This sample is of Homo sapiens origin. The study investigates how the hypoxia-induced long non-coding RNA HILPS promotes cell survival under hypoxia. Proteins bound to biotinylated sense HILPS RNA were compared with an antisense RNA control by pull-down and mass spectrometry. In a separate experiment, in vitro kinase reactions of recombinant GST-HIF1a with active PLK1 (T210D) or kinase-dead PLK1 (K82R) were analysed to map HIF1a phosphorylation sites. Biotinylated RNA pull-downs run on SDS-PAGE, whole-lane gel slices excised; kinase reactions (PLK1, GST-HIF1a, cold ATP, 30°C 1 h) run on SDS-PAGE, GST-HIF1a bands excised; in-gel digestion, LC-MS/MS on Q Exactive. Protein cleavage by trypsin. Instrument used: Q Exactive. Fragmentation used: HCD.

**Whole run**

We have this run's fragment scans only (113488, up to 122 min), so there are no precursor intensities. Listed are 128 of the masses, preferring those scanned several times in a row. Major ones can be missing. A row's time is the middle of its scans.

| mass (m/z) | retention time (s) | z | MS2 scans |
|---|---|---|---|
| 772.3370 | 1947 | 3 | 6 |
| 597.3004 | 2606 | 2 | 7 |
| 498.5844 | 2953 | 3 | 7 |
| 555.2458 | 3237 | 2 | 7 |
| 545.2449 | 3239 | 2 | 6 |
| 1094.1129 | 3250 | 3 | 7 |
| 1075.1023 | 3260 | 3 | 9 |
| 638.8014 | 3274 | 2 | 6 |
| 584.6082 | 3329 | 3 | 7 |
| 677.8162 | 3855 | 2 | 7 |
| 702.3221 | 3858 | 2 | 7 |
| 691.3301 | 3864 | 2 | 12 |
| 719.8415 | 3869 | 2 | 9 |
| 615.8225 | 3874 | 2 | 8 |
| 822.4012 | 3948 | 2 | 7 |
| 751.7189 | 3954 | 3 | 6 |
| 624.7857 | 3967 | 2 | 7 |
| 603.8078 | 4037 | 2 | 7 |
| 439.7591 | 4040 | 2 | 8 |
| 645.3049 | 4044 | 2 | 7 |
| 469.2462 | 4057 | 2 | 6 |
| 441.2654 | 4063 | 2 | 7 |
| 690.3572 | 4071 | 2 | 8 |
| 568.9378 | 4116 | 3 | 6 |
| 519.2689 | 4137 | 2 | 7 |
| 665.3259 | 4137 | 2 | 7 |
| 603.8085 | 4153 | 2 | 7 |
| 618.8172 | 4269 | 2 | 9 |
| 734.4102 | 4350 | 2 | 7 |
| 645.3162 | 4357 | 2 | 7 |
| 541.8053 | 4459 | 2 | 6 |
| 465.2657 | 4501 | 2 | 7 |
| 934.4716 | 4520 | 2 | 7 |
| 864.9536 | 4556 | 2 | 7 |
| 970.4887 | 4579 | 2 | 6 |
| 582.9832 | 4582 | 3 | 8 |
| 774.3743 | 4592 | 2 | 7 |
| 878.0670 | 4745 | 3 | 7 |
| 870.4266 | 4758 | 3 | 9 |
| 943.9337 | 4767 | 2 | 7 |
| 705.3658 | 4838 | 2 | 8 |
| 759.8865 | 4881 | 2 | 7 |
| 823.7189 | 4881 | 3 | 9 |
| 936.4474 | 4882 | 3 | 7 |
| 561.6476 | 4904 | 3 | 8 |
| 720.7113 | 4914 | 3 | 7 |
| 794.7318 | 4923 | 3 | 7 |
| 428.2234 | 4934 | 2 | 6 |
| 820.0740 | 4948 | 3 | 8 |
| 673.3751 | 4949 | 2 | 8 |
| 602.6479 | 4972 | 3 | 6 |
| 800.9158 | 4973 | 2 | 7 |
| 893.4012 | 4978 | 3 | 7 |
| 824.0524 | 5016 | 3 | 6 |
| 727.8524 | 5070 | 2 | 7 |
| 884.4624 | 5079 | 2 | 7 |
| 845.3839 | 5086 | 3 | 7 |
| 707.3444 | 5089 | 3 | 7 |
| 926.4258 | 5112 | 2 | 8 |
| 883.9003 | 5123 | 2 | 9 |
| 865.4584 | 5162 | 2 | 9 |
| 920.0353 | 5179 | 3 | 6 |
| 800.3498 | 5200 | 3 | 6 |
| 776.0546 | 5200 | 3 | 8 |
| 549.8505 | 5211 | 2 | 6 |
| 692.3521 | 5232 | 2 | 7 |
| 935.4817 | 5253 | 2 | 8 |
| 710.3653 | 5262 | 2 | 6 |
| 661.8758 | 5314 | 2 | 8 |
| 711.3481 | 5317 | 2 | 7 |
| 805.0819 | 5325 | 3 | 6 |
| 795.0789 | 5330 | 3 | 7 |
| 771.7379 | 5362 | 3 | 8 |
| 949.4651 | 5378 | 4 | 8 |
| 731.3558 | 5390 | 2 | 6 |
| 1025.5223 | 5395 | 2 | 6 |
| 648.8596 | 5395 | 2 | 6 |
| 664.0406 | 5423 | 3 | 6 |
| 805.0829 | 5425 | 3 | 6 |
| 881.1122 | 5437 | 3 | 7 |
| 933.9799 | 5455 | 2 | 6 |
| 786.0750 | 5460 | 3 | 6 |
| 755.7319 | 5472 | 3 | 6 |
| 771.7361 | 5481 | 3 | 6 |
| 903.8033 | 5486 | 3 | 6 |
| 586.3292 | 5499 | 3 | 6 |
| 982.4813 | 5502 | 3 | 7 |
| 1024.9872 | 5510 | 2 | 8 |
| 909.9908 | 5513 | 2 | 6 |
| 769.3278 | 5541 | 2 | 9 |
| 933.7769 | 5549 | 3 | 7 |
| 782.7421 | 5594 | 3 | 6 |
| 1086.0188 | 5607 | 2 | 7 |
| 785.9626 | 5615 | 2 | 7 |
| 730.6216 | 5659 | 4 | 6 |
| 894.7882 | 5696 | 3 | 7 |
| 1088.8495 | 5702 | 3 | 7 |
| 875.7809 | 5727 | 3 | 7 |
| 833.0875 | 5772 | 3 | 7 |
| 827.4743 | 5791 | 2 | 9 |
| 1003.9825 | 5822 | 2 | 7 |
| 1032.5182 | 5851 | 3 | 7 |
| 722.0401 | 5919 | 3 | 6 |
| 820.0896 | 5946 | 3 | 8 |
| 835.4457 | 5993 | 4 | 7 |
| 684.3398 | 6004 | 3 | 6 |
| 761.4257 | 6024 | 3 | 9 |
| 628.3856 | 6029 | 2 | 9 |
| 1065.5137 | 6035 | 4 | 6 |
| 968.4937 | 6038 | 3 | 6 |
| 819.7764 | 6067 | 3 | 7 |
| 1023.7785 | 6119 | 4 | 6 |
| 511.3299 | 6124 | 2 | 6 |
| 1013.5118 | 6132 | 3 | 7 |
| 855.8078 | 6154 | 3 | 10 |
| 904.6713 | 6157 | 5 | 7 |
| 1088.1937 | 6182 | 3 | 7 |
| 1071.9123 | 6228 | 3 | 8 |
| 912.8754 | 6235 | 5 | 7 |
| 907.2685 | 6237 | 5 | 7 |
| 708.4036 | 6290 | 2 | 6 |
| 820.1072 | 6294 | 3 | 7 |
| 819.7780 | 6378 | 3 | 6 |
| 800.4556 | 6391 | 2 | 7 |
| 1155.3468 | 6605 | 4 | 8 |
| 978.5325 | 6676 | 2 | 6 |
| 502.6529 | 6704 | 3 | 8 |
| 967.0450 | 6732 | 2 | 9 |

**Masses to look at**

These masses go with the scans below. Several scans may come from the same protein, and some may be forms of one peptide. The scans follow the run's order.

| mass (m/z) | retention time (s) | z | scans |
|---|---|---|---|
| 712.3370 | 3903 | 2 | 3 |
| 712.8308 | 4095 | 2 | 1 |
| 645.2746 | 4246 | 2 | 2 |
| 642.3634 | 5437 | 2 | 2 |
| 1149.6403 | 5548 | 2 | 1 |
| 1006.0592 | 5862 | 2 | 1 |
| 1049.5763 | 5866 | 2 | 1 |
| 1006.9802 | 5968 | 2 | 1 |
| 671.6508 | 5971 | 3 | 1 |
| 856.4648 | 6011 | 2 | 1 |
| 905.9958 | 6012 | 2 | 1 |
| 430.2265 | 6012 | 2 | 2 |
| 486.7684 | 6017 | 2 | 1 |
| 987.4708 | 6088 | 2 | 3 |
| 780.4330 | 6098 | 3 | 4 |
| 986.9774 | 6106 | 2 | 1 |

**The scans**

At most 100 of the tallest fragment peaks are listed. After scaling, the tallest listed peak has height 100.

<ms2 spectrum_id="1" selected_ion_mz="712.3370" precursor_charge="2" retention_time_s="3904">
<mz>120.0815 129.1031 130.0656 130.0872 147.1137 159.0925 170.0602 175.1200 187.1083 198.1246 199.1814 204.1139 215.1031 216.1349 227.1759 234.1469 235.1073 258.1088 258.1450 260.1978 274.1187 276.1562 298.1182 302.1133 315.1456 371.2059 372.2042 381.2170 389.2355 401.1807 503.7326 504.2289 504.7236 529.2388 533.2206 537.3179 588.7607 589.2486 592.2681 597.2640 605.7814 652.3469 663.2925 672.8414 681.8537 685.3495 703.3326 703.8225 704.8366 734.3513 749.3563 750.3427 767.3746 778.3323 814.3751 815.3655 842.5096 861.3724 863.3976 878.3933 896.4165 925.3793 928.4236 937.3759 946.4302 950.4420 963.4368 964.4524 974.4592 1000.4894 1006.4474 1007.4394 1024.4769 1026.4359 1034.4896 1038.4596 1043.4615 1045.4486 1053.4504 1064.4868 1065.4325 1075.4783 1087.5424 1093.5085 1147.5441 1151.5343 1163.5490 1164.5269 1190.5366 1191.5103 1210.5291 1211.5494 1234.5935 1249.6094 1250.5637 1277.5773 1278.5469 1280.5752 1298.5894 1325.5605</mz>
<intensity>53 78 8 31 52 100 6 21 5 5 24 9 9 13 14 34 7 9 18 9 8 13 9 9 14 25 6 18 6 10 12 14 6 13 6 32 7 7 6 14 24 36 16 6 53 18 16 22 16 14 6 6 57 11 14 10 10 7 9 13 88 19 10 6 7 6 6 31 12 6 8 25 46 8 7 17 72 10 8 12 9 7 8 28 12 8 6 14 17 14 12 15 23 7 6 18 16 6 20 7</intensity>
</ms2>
Possible peptides:
1) RVDWQENDFSK (0.99)
Protein: Acetyl-CoA carboxylase 1 (ACACA, Q13085)
Peak assignments:
mz,ion
147.1137,y1
234.1469,y2
381.2170,y3
1053.4504,y8
371.2059,b3
685.3495,b5
814.3751,b6
928.4236,b7
1043.4615,b8
1190.5366,b9
1277.5773,b10
129.1031,y1-H2O
130.0872,y1-NH3
216.1349,y2-H2O
592.2681,y5-H2O
1250.5637,y10-NH3
1026.4359,b8-NH3
703.3326,precursor-H2O^2
703.8225,precursor-NH3^2
120.0815,imm. F
159.0925,imm. W

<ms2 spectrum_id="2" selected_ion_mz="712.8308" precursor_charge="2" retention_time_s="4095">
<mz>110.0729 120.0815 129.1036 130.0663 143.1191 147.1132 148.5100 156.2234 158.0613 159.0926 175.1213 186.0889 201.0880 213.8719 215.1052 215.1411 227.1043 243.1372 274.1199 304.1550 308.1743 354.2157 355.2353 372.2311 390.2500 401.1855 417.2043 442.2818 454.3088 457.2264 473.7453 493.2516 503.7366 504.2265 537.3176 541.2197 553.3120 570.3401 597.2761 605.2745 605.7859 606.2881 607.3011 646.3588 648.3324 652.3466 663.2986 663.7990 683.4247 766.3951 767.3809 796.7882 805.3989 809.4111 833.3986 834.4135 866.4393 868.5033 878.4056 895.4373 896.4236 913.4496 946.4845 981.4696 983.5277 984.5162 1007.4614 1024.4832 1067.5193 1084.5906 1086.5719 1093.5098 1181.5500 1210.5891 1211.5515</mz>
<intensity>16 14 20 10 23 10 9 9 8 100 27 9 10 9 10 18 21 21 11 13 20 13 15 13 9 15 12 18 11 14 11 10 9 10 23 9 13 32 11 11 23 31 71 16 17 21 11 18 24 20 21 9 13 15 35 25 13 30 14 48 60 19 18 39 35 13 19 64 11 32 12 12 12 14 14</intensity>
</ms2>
Possible peptides:
1) VDWQEN[Deamidated]DFSKR (0.75)
2) VDWQ[Deamidated]ENDFSKR (0.20)
Positional isomers that this scan does not fully resolve.
Protein: Acetyl-CoA carboxylase 1 (ACACA, Q13085)
Peak assignments, taking the likeliest candidate:
mz,ion
175.1213,y1
390.2500,y3
537.3176,y4
652.3466,y5
767.3809,y6
896.4236,y7
1024.4832,y8
605.7859,y9^2
663.2986,y10^2
215.1052,b2
401.1855,b3
878.4056,y7-H2O
1007.4614,y8-NH3
503.7366,y8-H2O^2
504.2265,y8-NH3^2
597.2761,y9-NH3^2
120.0815,imm. F
159.0926,imm. W
606.2881,y9^2 isotope
663.7990,y10^2 isotope

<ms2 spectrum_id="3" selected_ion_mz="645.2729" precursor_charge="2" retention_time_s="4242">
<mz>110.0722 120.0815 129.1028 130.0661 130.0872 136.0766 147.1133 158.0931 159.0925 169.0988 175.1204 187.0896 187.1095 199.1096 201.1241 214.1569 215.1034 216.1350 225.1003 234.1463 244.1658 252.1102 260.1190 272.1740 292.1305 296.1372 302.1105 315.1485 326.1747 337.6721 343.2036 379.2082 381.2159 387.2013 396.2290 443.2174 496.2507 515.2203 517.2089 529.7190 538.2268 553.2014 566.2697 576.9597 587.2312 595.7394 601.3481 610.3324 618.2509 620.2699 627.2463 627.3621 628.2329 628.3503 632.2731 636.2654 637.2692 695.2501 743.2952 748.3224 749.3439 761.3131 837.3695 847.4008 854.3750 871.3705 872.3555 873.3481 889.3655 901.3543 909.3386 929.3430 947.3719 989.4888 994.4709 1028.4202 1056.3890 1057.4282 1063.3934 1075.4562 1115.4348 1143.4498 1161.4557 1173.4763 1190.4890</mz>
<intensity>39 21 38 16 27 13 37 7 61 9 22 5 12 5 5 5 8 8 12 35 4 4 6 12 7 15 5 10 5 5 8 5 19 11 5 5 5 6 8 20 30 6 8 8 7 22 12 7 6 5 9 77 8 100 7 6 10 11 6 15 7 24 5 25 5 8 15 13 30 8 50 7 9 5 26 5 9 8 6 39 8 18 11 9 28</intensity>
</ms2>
Against scan 1, this peptide measures about 134.13 Da lighter. Shared peaks include scan 1's y1, y2 and y3. Shifted by that mass: scan 1's b8 to 909.3386 (b7 here), b9 to 1056.3890 (b8 here), b10 to 1143.4498 (b9 here).
Possible peptides:
1) VDWQENDFSK + a sodium ion in place of a proton (+21.982 Da) (site open) (0.90)
Protein: Acetyl-CoA carboxylase 1 (ACACA, Q13085)
Peak assignments:
mz,ion
147.1133,y1
234.1463,y2
381.2159,y3
632.2731,y5
761.3131,y6
889.3655,y7
1075.4562,y8
538.2268,y8^2
1190.4890,y9
595.7394,y9^2
215.1034,b2
909.3386,b7
1056.3890,b8
1143.4498,b9
129.1028,y1-H2O
130.0872,y1-NH3
216.1350,y2-H2O
743.2952,y6-H2O
871.3705,y7-H2O
872.3555,y7-NH3
1057.4282,y8-H2O
529.7190,y8-NH3^2
587.2312,y9-NH3^2
187.1095,a2
1028.4202,a8
636.2654,precursor-H2O^2
315.1485,int. WQ
120.0815,imm. F
159.0925,imm. W

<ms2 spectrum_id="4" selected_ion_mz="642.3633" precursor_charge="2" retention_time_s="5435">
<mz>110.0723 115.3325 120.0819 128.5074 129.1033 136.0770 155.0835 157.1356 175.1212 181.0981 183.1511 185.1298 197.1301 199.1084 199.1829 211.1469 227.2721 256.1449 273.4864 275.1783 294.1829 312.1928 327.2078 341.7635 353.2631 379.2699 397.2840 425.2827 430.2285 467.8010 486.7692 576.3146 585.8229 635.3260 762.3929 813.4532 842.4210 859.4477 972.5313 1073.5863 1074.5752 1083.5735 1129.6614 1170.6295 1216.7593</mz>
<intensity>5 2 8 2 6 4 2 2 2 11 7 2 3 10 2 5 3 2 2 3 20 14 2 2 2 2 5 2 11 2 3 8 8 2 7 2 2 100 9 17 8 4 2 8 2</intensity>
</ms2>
Possible peptides:
1) IPTLPWSGSGLR (0.99)
Protein: Acetyl-CoA carboxylase 1 (ACACA, Q13085)
Peak assignments:
mz,ion
175.1212,y1
576.3146,y6
762.3929,y7
859.4477,y8
430.2285,y8^2
972.5313,y9
486.7692,y9^2
1073.5863,y10
1170.6295,y11
585.8229,y11^2
211.1469,b2
312.1928,b3
425.2827,b4
842.4210,y8-NH3
294.1829,b3-H2O
183.1511,a2
397.2840,a4
181.0981,int. PT-H2O
199.1084,int. PT

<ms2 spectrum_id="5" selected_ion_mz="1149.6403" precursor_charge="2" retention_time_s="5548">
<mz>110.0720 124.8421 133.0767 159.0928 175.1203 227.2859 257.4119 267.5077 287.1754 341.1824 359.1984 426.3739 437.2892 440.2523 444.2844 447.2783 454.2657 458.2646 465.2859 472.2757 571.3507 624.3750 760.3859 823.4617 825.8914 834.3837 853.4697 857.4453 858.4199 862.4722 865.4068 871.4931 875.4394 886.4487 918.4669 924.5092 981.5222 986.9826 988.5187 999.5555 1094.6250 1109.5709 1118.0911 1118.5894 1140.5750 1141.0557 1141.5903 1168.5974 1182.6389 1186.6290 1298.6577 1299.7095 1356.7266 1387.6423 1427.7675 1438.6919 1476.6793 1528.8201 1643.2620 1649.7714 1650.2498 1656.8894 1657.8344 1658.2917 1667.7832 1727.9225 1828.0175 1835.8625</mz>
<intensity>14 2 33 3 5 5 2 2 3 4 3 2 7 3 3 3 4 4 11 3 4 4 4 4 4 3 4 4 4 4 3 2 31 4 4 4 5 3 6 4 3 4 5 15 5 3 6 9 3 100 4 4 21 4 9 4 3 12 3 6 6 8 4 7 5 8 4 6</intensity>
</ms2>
Possible peptides:
1) IASSIVAQTAGIPTLPW[Oxidation]SGSGLR (0.35)
2) IASSIVAQTAGIPTLP[Oxidation]WSGSGLR (0.05)
Positional isomers that this scan does not fully resolve.
Protein: Acetyl-CoA carboxylase 1 (ACACA, Q13085), if the peptide is right
Peak assignments, taking the likeliest candidate:
mz,ion
175.1203,y1
875.4394,y8
988.5187,y9
1186.6290,y11
1299.7095,y12
1356.7266,y13
1427.7675,y14
1528.8201,y15
1656.8894,y16
1727.9225,y17
359.1984,b4
472.2757,b5
571.3507,b6
871.4931,b9
999.5555,b11
760.3859,y7-H2O
857.4453,y8-H2O
858.4199,y8-NH3
1168.5974,y11-H2O
341.1824,b4-H2O
454.2657,b5-H2O
624.3750,b7-H2O
853.4697,b9-H2O
924.5092,b10-H2O
981.5222,b11-H2O
1094.6250,b12-H2O
444.2844,a5
159.0928,imm. W

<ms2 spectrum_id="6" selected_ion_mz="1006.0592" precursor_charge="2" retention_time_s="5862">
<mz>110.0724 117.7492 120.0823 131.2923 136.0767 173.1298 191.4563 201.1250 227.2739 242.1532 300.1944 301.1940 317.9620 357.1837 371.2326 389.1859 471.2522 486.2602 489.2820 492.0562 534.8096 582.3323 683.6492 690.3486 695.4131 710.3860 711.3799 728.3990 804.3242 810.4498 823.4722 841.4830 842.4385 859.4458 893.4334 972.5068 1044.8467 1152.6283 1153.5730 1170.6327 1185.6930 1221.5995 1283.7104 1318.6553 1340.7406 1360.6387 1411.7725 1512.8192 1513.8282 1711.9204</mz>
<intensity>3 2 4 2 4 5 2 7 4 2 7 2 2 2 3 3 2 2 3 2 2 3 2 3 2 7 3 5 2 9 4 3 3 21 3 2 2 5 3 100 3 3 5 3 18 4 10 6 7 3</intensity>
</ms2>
Possible peptides:
1) SIVAQTAGIPTLPWSGSGLR (0.99)
Protein: Acetyl-CoA carboxylase 1 (ACACA, Q13085)
Peak assignments:
mz,ion
489.2820,y5
859.4458,y8
1170.6327,y11
1283.7104,y12
1340.7406,y13
1411.7725,y14
1512.8192,y15
1711.9204,y17
201.1250,b2
300.1944,b3
371.2326,b4
728.3990,b8
841.4830,b9
1152.6283,y11-H2O
582.3323,b6-H2O
710.3860,b8-H2O
711.3799,b8-NH3
823.4722,b9-H2O
173.1298,a2
242.1532,int. AGI
1513.8282,y15 isotope

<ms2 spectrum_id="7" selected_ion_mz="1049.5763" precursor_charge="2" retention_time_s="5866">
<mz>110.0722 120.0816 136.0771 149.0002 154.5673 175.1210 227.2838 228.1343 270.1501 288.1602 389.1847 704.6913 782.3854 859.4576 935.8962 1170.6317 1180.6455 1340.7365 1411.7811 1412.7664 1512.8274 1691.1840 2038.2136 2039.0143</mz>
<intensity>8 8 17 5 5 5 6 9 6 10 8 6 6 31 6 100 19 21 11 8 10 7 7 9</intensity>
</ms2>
Relative to scan 6, this peptide measures about 87.03 Da heavier. Recurring here: scan 6's y8, y11, y13, y14 and y15. Shifted by that mass: that scan's b2 to 288.1602 (b3 here).
Possible peptides:
1) SSIVAQTAGIPTLPWSGSGLR (0.90)
Protein: Acetyl-CoA carboxylase 1 (ACACA, Q13085)
Peak assignments:
mz,ion
175.1210,y1
859.4576,y8
1170.6317,y11
1340.7365,y13
1411.7811,y14
1512.8274,y15
288.1602,b3
270.1501,b3-H2O

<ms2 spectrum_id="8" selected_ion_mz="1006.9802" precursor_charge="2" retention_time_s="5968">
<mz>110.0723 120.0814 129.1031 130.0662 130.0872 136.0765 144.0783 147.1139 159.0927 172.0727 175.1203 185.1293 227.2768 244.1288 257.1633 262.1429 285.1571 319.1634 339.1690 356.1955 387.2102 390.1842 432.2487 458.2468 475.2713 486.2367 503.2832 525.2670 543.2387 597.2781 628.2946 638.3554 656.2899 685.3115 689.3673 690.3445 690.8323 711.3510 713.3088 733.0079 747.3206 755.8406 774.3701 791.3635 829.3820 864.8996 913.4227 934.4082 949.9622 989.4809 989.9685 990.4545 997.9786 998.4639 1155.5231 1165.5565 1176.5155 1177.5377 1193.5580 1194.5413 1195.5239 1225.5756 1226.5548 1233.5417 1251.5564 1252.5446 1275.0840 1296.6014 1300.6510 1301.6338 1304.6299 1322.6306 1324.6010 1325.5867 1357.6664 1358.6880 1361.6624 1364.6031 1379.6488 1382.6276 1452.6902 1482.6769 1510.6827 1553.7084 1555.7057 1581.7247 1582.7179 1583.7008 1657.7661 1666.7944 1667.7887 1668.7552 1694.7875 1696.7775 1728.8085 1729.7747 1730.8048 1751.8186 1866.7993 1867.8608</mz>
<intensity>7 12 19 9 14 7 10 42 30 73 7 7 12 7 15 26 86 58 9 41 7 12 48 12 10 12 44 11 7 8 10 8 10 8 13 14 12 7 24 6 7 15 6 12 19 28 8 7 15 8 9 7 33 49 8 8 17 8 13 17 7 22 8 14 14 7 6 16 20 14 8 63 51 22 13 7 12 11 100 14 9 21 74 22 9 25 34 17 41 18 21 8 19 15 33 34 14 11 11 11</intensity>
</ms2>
Possible peptides: no reliable match

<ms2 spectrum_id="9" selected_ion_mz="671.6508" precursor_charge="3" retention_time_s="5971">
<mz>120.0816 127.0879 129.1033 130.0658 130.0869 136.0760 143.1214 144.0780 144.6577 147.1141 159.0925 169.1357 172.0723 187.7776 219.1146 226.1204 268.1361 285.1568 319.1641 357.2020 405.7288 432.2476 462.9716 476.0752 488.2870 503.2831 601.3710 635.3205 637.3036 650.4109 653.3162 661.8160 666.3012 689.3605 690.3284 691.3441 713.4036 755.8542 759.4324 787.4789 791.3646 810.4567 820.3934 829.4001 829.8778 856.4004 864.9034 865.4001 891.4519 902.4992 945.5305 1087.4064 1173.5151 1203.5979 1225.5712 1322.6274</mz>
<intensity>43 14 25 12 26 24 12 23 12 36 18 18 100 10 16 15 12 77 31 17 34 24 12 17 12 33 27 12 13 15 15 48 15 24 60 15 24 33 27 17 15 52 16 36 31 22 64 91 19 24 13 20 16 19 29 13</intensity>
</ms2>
Possible peptides: unidentified

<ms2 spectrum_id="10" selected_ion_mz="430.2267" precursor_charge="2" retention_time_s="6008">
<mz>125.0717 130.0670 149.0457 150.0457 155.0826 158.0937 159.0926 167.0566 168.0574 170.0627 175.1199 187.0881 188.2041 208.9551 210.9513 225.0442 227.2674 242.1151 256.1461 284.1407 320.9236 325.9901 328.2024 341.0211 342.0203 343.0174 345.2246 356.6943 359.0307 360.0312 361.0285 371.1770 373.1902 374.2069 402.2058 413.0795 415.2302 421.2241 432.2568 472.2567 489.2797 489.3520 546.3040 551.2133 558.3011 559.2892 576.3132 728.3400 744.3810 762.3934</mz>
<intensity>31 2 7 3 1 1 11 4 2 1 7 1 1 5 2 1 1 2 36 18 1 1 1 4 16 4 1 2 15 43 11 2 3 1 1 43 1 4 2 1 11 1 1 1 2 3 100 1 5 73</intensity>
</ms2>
Against scan 4, the neutral mass is about 424.27 Da lighter. The peaks in common include scan 4's y1, y6 and y7.
Possible peptides:
1) PWSGSGLR (0.99)
Protein: Acetyl-CoA carboxylase 1 (ACACA, Q13085)
Peak assignments:
mz,ion
175.1199,y1
345.2246,y3
432.2568,y4
489.2797,y5
576.3132,y6
762.3934,y7
284.1407,b2
371.1770,b3
158.0937,y1-NH3
328.2024,y3-NH3
415.2302,y4-NH3
472.2567,y5-NH3
558.3011,y6-H2O
559.2892,y6-NH3
744.3810,y7-H2O
373.1902,y7-NH3^2
256.1461,a2
421.2241,precursor-H2O^2
159.0926,imm. W

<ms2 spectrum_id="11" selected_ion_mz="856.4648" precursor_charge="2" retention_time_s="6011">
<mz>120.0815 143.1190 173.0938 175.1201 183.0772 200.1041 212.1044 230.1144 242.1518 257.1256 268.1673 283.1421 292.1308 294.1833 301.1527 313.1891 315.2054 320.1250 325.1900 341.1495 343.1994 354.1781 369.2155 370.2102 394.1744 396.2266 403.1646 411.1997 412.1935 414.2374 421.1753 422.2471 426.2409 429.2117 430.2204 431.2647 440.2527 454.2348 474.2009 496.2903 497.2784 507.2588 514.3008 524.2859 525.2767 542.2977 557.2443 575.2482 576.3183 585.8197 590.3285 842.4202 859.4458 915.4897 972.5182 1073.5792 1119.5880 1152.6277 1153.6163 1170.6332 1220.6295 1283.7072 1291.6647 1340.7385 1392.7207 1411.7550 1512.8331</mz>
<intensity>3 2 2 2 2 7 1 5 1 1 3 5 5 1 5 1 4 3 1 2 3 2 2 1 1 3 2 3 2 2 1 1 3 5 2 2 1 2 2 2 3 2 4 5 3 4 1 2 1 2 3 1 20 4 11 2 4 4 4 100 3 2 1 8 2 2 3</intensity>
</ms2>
Compared with scan 6, this peptide measures about 299.19 Da lighter. The peaks in common include scan 6's y8, y11, y12, y13 and y15. Moved by the same mass: that scan's b8 to 429.2117 (b5 here), b9 to 542.2977 (b6 here).
Possible peptides:
1) AQTAGIPTLPWSGSGLR (0.99)
Protein: Acetyl-CoA carboxylase 1 (ACACA, Q13085)
Peak assignments:
mz,ion
175.1201,y1
576.3183,y6
859.4458,y8
1073.5792,y10
1170.6332,y11
585.8197,y11^2
1283.7072,y12
1340.7385,y13
1512.8331,y15
200.1041,b2
301.1527,b3
429.2117,b5
542.2977,b6
842.4202,y8-NH3
1152.6277,y11-H2O
1153.6163,y11-NH3
183.0772,b2-NH3
283.1421,b3-H2O
354.1781,b4-H2O
411.1997,b5-H2O
524.2859,b6-H2O
1119.5880,b11-NH3
514.3008,a6
173.0938,int. TA
212.1044,int. QT-H2O
230.1144,int. QT
242.1518,int. AGI
268.1673,int. GIP
343.1994,int. TAGI
369.2155,int. GIPT

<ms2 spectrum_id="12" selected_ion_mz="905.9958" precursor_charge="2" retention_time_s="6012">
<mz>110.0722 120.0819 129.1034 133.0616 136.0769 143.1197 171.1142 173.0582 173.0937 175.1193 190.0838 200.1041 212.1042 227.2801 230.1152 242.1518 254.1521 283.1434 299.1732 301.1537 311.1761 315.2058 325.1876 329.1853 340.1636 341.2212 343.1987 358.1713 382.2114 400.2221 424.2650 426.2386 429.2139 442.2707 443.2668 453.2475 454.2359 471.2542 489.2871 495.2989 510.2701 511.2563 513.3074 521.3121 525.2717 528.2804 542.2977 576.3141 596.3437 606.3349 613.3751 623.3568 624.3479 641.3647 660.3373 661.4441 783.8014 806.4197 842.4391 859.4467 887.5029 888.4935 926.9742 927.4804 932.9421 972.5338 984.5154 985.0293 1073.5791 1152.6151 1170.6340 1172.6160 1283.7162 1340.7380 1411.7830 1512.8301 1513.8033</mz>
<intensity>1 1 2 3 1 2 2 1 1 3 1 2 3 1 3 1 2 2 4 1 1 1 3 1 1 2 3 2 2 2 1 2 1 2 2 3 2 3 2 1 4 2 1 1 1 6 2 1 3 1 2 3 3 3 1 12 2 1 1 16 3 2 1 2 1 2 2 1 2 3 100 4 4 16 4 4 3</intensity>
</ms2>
Against scan 11, the neutral mass is about 99.06 Da heavier. The peaks in common include scan 11's y1, y6, y8, y10, y11, y12, y13 and y15. Moved by the same mass: scan 11's b2 to 299.1732 (b3 here), b3 to 400.2221 (b4 here), b5 to 528.2804 (b6 here), b6 to 641.3647 (b7 here).
Possible peptides:
1) VAQTAGIPTLPWSGSGLR (0.99)
Protein: Acetyl-CoA carboxylase 1 (ACACA, Q13085)
Peak assignments:
mz,ion
175.1193,y1
489.2871,y5
576.3141,y6
859.4467,y8
972.5338,y9
1073.5791,y10
1170.6340,y11
1283.7162,y12
1340.7380,y13
1411.7830,y14
1512.8301,y15
171.1142,b2
299.1732,b3
400.2221,b4
471.2542,b5
528.2804,b6
641.3647,b7
1152.6151,y11-H2O
382.2114,b4-H2O
453.2475,b5-H2O
454.2359,b5-NH3
510.2701,b6-H2O
511.2563,b6-NH3
623.3568,b7-H2O
143.1197,a2
443.2668,a5
613.3751,a7
173.0937,int. TA
200.1041,int. AQ
212.1042,int. QT-H2O
230.1152,int. QT
242.1518,int. AGI
283.1434,int. AQT-H2O
301.1537,int. AQT
343.1987,int. TAGI
358.1713,int. QTAG

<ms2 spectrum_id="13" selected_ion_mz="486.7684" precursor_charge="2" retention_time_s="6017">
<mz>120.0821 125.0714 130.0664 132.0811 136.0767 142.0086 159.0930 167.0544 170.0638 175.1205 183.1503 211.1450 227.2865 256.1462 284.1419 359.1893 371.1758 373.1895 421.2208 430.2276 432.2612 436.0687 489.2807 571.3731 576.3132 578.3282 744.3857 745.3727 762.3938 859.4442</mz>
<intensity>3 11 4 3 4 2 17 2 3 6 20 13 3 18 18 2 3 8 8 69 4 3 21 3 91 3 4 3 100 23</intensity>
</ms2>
Compared with scan 10, this peptide measures about 113.08 Da heavier. Recurring here: that scan's y1, y4, y5, y6 and y7.
Possible peptides:
1) LPWSGSGLR (0.99)
Protein: Acetyl-CoA carboxylase 1 (ACACA, Q13085)
Peak assignments:
mz,ion
175.1205,y1
432.2612,y4
489.2807,y5
576.3132,y6
762.3938,y7
859.4442,y8
430.2276,y8^2
211.1450,b2
744.3857,y7-H2O
745.3727,y7-NH3
373.1895,y7-NH3^2
421.2208,y8-H2O^2
183.1503,a2
256.1462,int. PW-CO
284.1419,int. PW
371.1758,int. PWS
159.0930,imm. W

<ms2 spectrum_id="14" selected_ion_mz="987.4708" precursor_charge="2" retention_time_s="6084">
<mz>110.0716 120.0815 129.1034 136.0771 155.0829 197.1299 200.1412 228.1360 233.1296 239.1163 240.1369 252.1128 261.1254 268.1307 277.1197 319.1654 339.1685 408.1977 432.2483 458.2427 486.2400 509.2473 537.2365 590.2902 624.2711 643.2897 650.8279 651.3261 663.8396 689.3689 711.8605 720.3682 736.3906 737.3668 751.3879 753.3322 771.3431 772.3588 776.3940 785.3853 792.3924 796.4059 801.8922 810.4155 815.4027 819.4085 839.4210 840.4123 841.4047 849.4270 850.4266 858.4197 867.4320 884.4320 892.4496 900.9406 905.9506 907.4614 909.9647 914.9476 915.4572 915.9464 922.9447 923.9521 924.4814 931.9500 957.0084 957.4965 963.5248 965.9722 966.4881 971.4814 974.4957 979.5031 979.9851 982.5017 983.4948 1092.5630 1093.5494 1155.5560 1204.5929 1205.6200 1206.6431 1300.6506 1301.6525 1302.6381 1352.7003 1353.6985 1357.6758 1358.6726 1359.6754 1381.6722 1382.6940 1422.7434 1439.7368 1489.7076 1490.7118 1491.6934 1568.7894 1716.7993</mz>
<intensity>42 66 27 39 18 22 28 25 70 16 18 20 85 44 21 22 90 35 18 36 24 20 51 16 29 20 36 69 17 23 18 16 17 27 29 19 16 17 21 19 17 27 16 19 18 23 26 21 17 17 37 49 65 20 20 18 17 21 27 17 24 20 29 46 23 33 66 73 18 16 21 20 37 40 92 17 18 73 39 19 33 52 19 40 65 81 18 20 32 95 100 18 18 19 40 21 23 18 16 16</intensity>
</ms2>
Possible peptides:
1) N[Ammonia-loss]GIAFMGPPSQAMWALGDK (0.40)
Protein: Acetyl-CoA carboxylase 1 (ACACA, Q13085), if the peptide is right
Peak assignments:
mz,ion
319.1654,y3
432.2483,y4
689.3689,y6
1300.6506,y12
650.8279,y12^2
1357.6758,y13
268.1307,b3
339.1685,b4
486.2400,b5
771.3431,b8
129.1034,y1-H2O
753.3322,b8-H2O
240.1369,a3
458.2427,a5
120.0815,imm. F

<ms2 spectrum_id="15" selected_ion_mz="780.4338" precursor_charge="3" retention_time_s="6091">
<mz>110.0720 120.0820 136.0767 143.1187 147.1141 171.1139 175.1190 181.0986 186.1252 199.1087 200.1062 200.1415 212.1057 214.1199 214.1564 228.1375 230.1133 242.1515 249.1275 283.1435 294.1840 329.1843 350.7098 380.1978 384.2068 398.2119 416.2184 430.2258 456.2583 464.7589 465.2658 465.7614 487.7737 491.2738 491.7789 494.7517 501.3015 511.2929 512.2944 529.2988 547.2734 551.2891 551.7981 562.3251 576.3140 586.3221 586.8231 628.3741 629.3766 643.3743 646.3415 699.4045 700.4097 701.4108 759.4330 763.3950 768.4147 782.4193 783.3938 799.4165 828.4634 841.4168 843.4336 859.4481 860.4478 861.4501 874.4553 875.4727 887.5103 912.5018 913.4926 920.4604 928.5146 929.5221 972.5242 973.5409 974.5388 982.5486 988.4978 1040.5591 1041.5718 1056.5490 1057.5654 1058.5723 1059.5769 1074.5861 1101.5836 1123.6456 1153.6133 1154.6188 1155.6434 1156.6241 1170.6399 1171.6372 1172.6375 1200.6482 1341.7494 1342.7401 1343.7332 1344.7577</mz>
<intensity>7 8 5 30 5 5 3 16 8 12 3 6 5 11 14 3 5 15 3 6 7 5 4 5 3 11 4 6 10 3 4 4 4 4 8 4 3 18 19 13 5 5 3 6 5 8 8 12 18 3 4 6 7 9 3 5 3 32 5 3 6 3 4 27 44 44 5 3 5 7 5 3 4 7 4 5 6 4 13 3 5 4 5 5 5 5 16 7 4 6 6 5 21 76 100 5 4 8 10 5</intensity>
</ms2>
Compared with scan 7, the neutral mass is about 241.14 Da heavier. The peaks in common include scan 7's y1, y8 and y11. Shifted by that mass: scan 7's b3 to 529.2988 (b5 here).
Possible peptides:
1) [Carbamidomethyl]-IASSIVAQTAGIPTLPWSGSGLR (0.90)
Protein: Acetyl-CoA carboxylase 1 (ACACA, Q13085)
Peak assignments:
mz,ion
175.1190,y1
576.3140,y6
859.4481,y8
430.2258,y8^2
972.5242,y9
1170.6399,y11
171.1139,b1
242.1515,b2
329.1843,b3
416.2184,b4
529.2988,b5
628.3741,b6
699.4045,b7
928.5146,b9
1056.5490,b11
841.4168,y8-H2O
1153.6133,y11-NH3
1040.5591,y21-H2O^2
398.2119,b4-H2O
511.2929,b5-H2O
143.1187,a1
214.1564,a2
212.1057,int. TAG-H2O
230.1133,int. TAG

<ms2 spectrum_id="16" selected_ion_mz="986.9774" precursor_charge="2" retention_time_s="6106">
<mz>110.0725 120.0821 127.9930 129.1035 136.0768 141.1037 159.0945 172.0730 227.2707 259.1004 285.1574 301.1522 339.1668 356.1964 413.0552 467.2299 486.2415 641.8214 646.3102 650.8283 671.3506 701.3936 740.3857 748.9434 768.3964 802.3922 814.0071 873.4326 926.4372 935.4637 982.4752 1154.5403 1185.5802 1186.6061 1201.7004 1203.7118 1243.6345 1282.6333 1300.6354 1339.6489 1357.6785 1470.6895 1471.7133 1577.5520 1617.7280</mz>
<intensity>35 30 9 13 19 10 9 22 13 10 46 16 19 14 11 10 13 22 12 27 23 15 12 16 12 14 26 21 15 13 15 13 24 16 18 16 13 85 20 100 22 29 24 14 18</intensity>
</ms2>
Possible peptides: unidentified

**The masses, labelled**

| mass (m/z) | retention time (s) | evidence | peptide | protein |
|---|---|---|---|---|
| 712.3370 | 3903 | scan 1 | RVDWQENDFSK | ACACA |
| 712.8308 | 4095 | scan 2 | VDWQEN[Deamidated]DFSKR (site uncertain) | ACACA |
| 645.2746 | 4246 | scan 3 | VDWQENDFSK and a sodium ion in place of a proton (+21.982 Da), position not fixed by the fragments | ACACA |
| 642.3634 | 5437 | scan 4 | IPTLPWSGSGLR | ACACA |
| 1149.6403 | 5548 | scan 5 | IASSIVAQTAGIPTLPW[Oxidation]SGSGLR (only a guess) | ACACA, if the peptide is right |
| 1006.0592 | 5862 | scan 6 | SIVAQTAGIPTLPWSGSGLR | ACACA |
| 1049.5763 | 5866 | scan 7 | SSIVAQTAGIPTLPWSGSGLR | ACACA |
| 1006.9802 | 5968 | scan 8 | unassigned | - |
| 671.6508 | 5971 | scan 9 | unassigned | - |
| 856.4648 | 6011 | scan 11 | AQTAGIPTLPWSGSGLR | ACACA |
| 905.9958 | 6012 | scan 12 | VAQTAGIPTLPWSGSGLR | ACACA |
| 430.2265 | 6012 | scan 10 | PWSGSGLR | ACACA |
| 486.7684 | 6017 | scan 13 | LPWSGSGLR | ACACA |
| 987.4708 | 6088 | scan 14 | N[Ammonia-loss]GIAFMGPPSQAMWALGDK (only a guess) | ACACA, if the peptide is right |
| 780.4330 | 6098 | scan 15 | [Carbamidomethyl]-IASSIVAQTAGIPTLPWSGSGLR | ACACA |
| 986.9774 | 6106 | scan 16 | unassigned | - |

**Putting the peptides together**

- Scans 1, 2, 3, 4, 6, 7, 10, 11, 12, 13 and 15: 11 peptides of Acetyl-CoA carboxylase 1 (ACACA, Q13085). These scans cover residues 244-277 of its 2346 residues. Scans 5 and 14 may belong here too.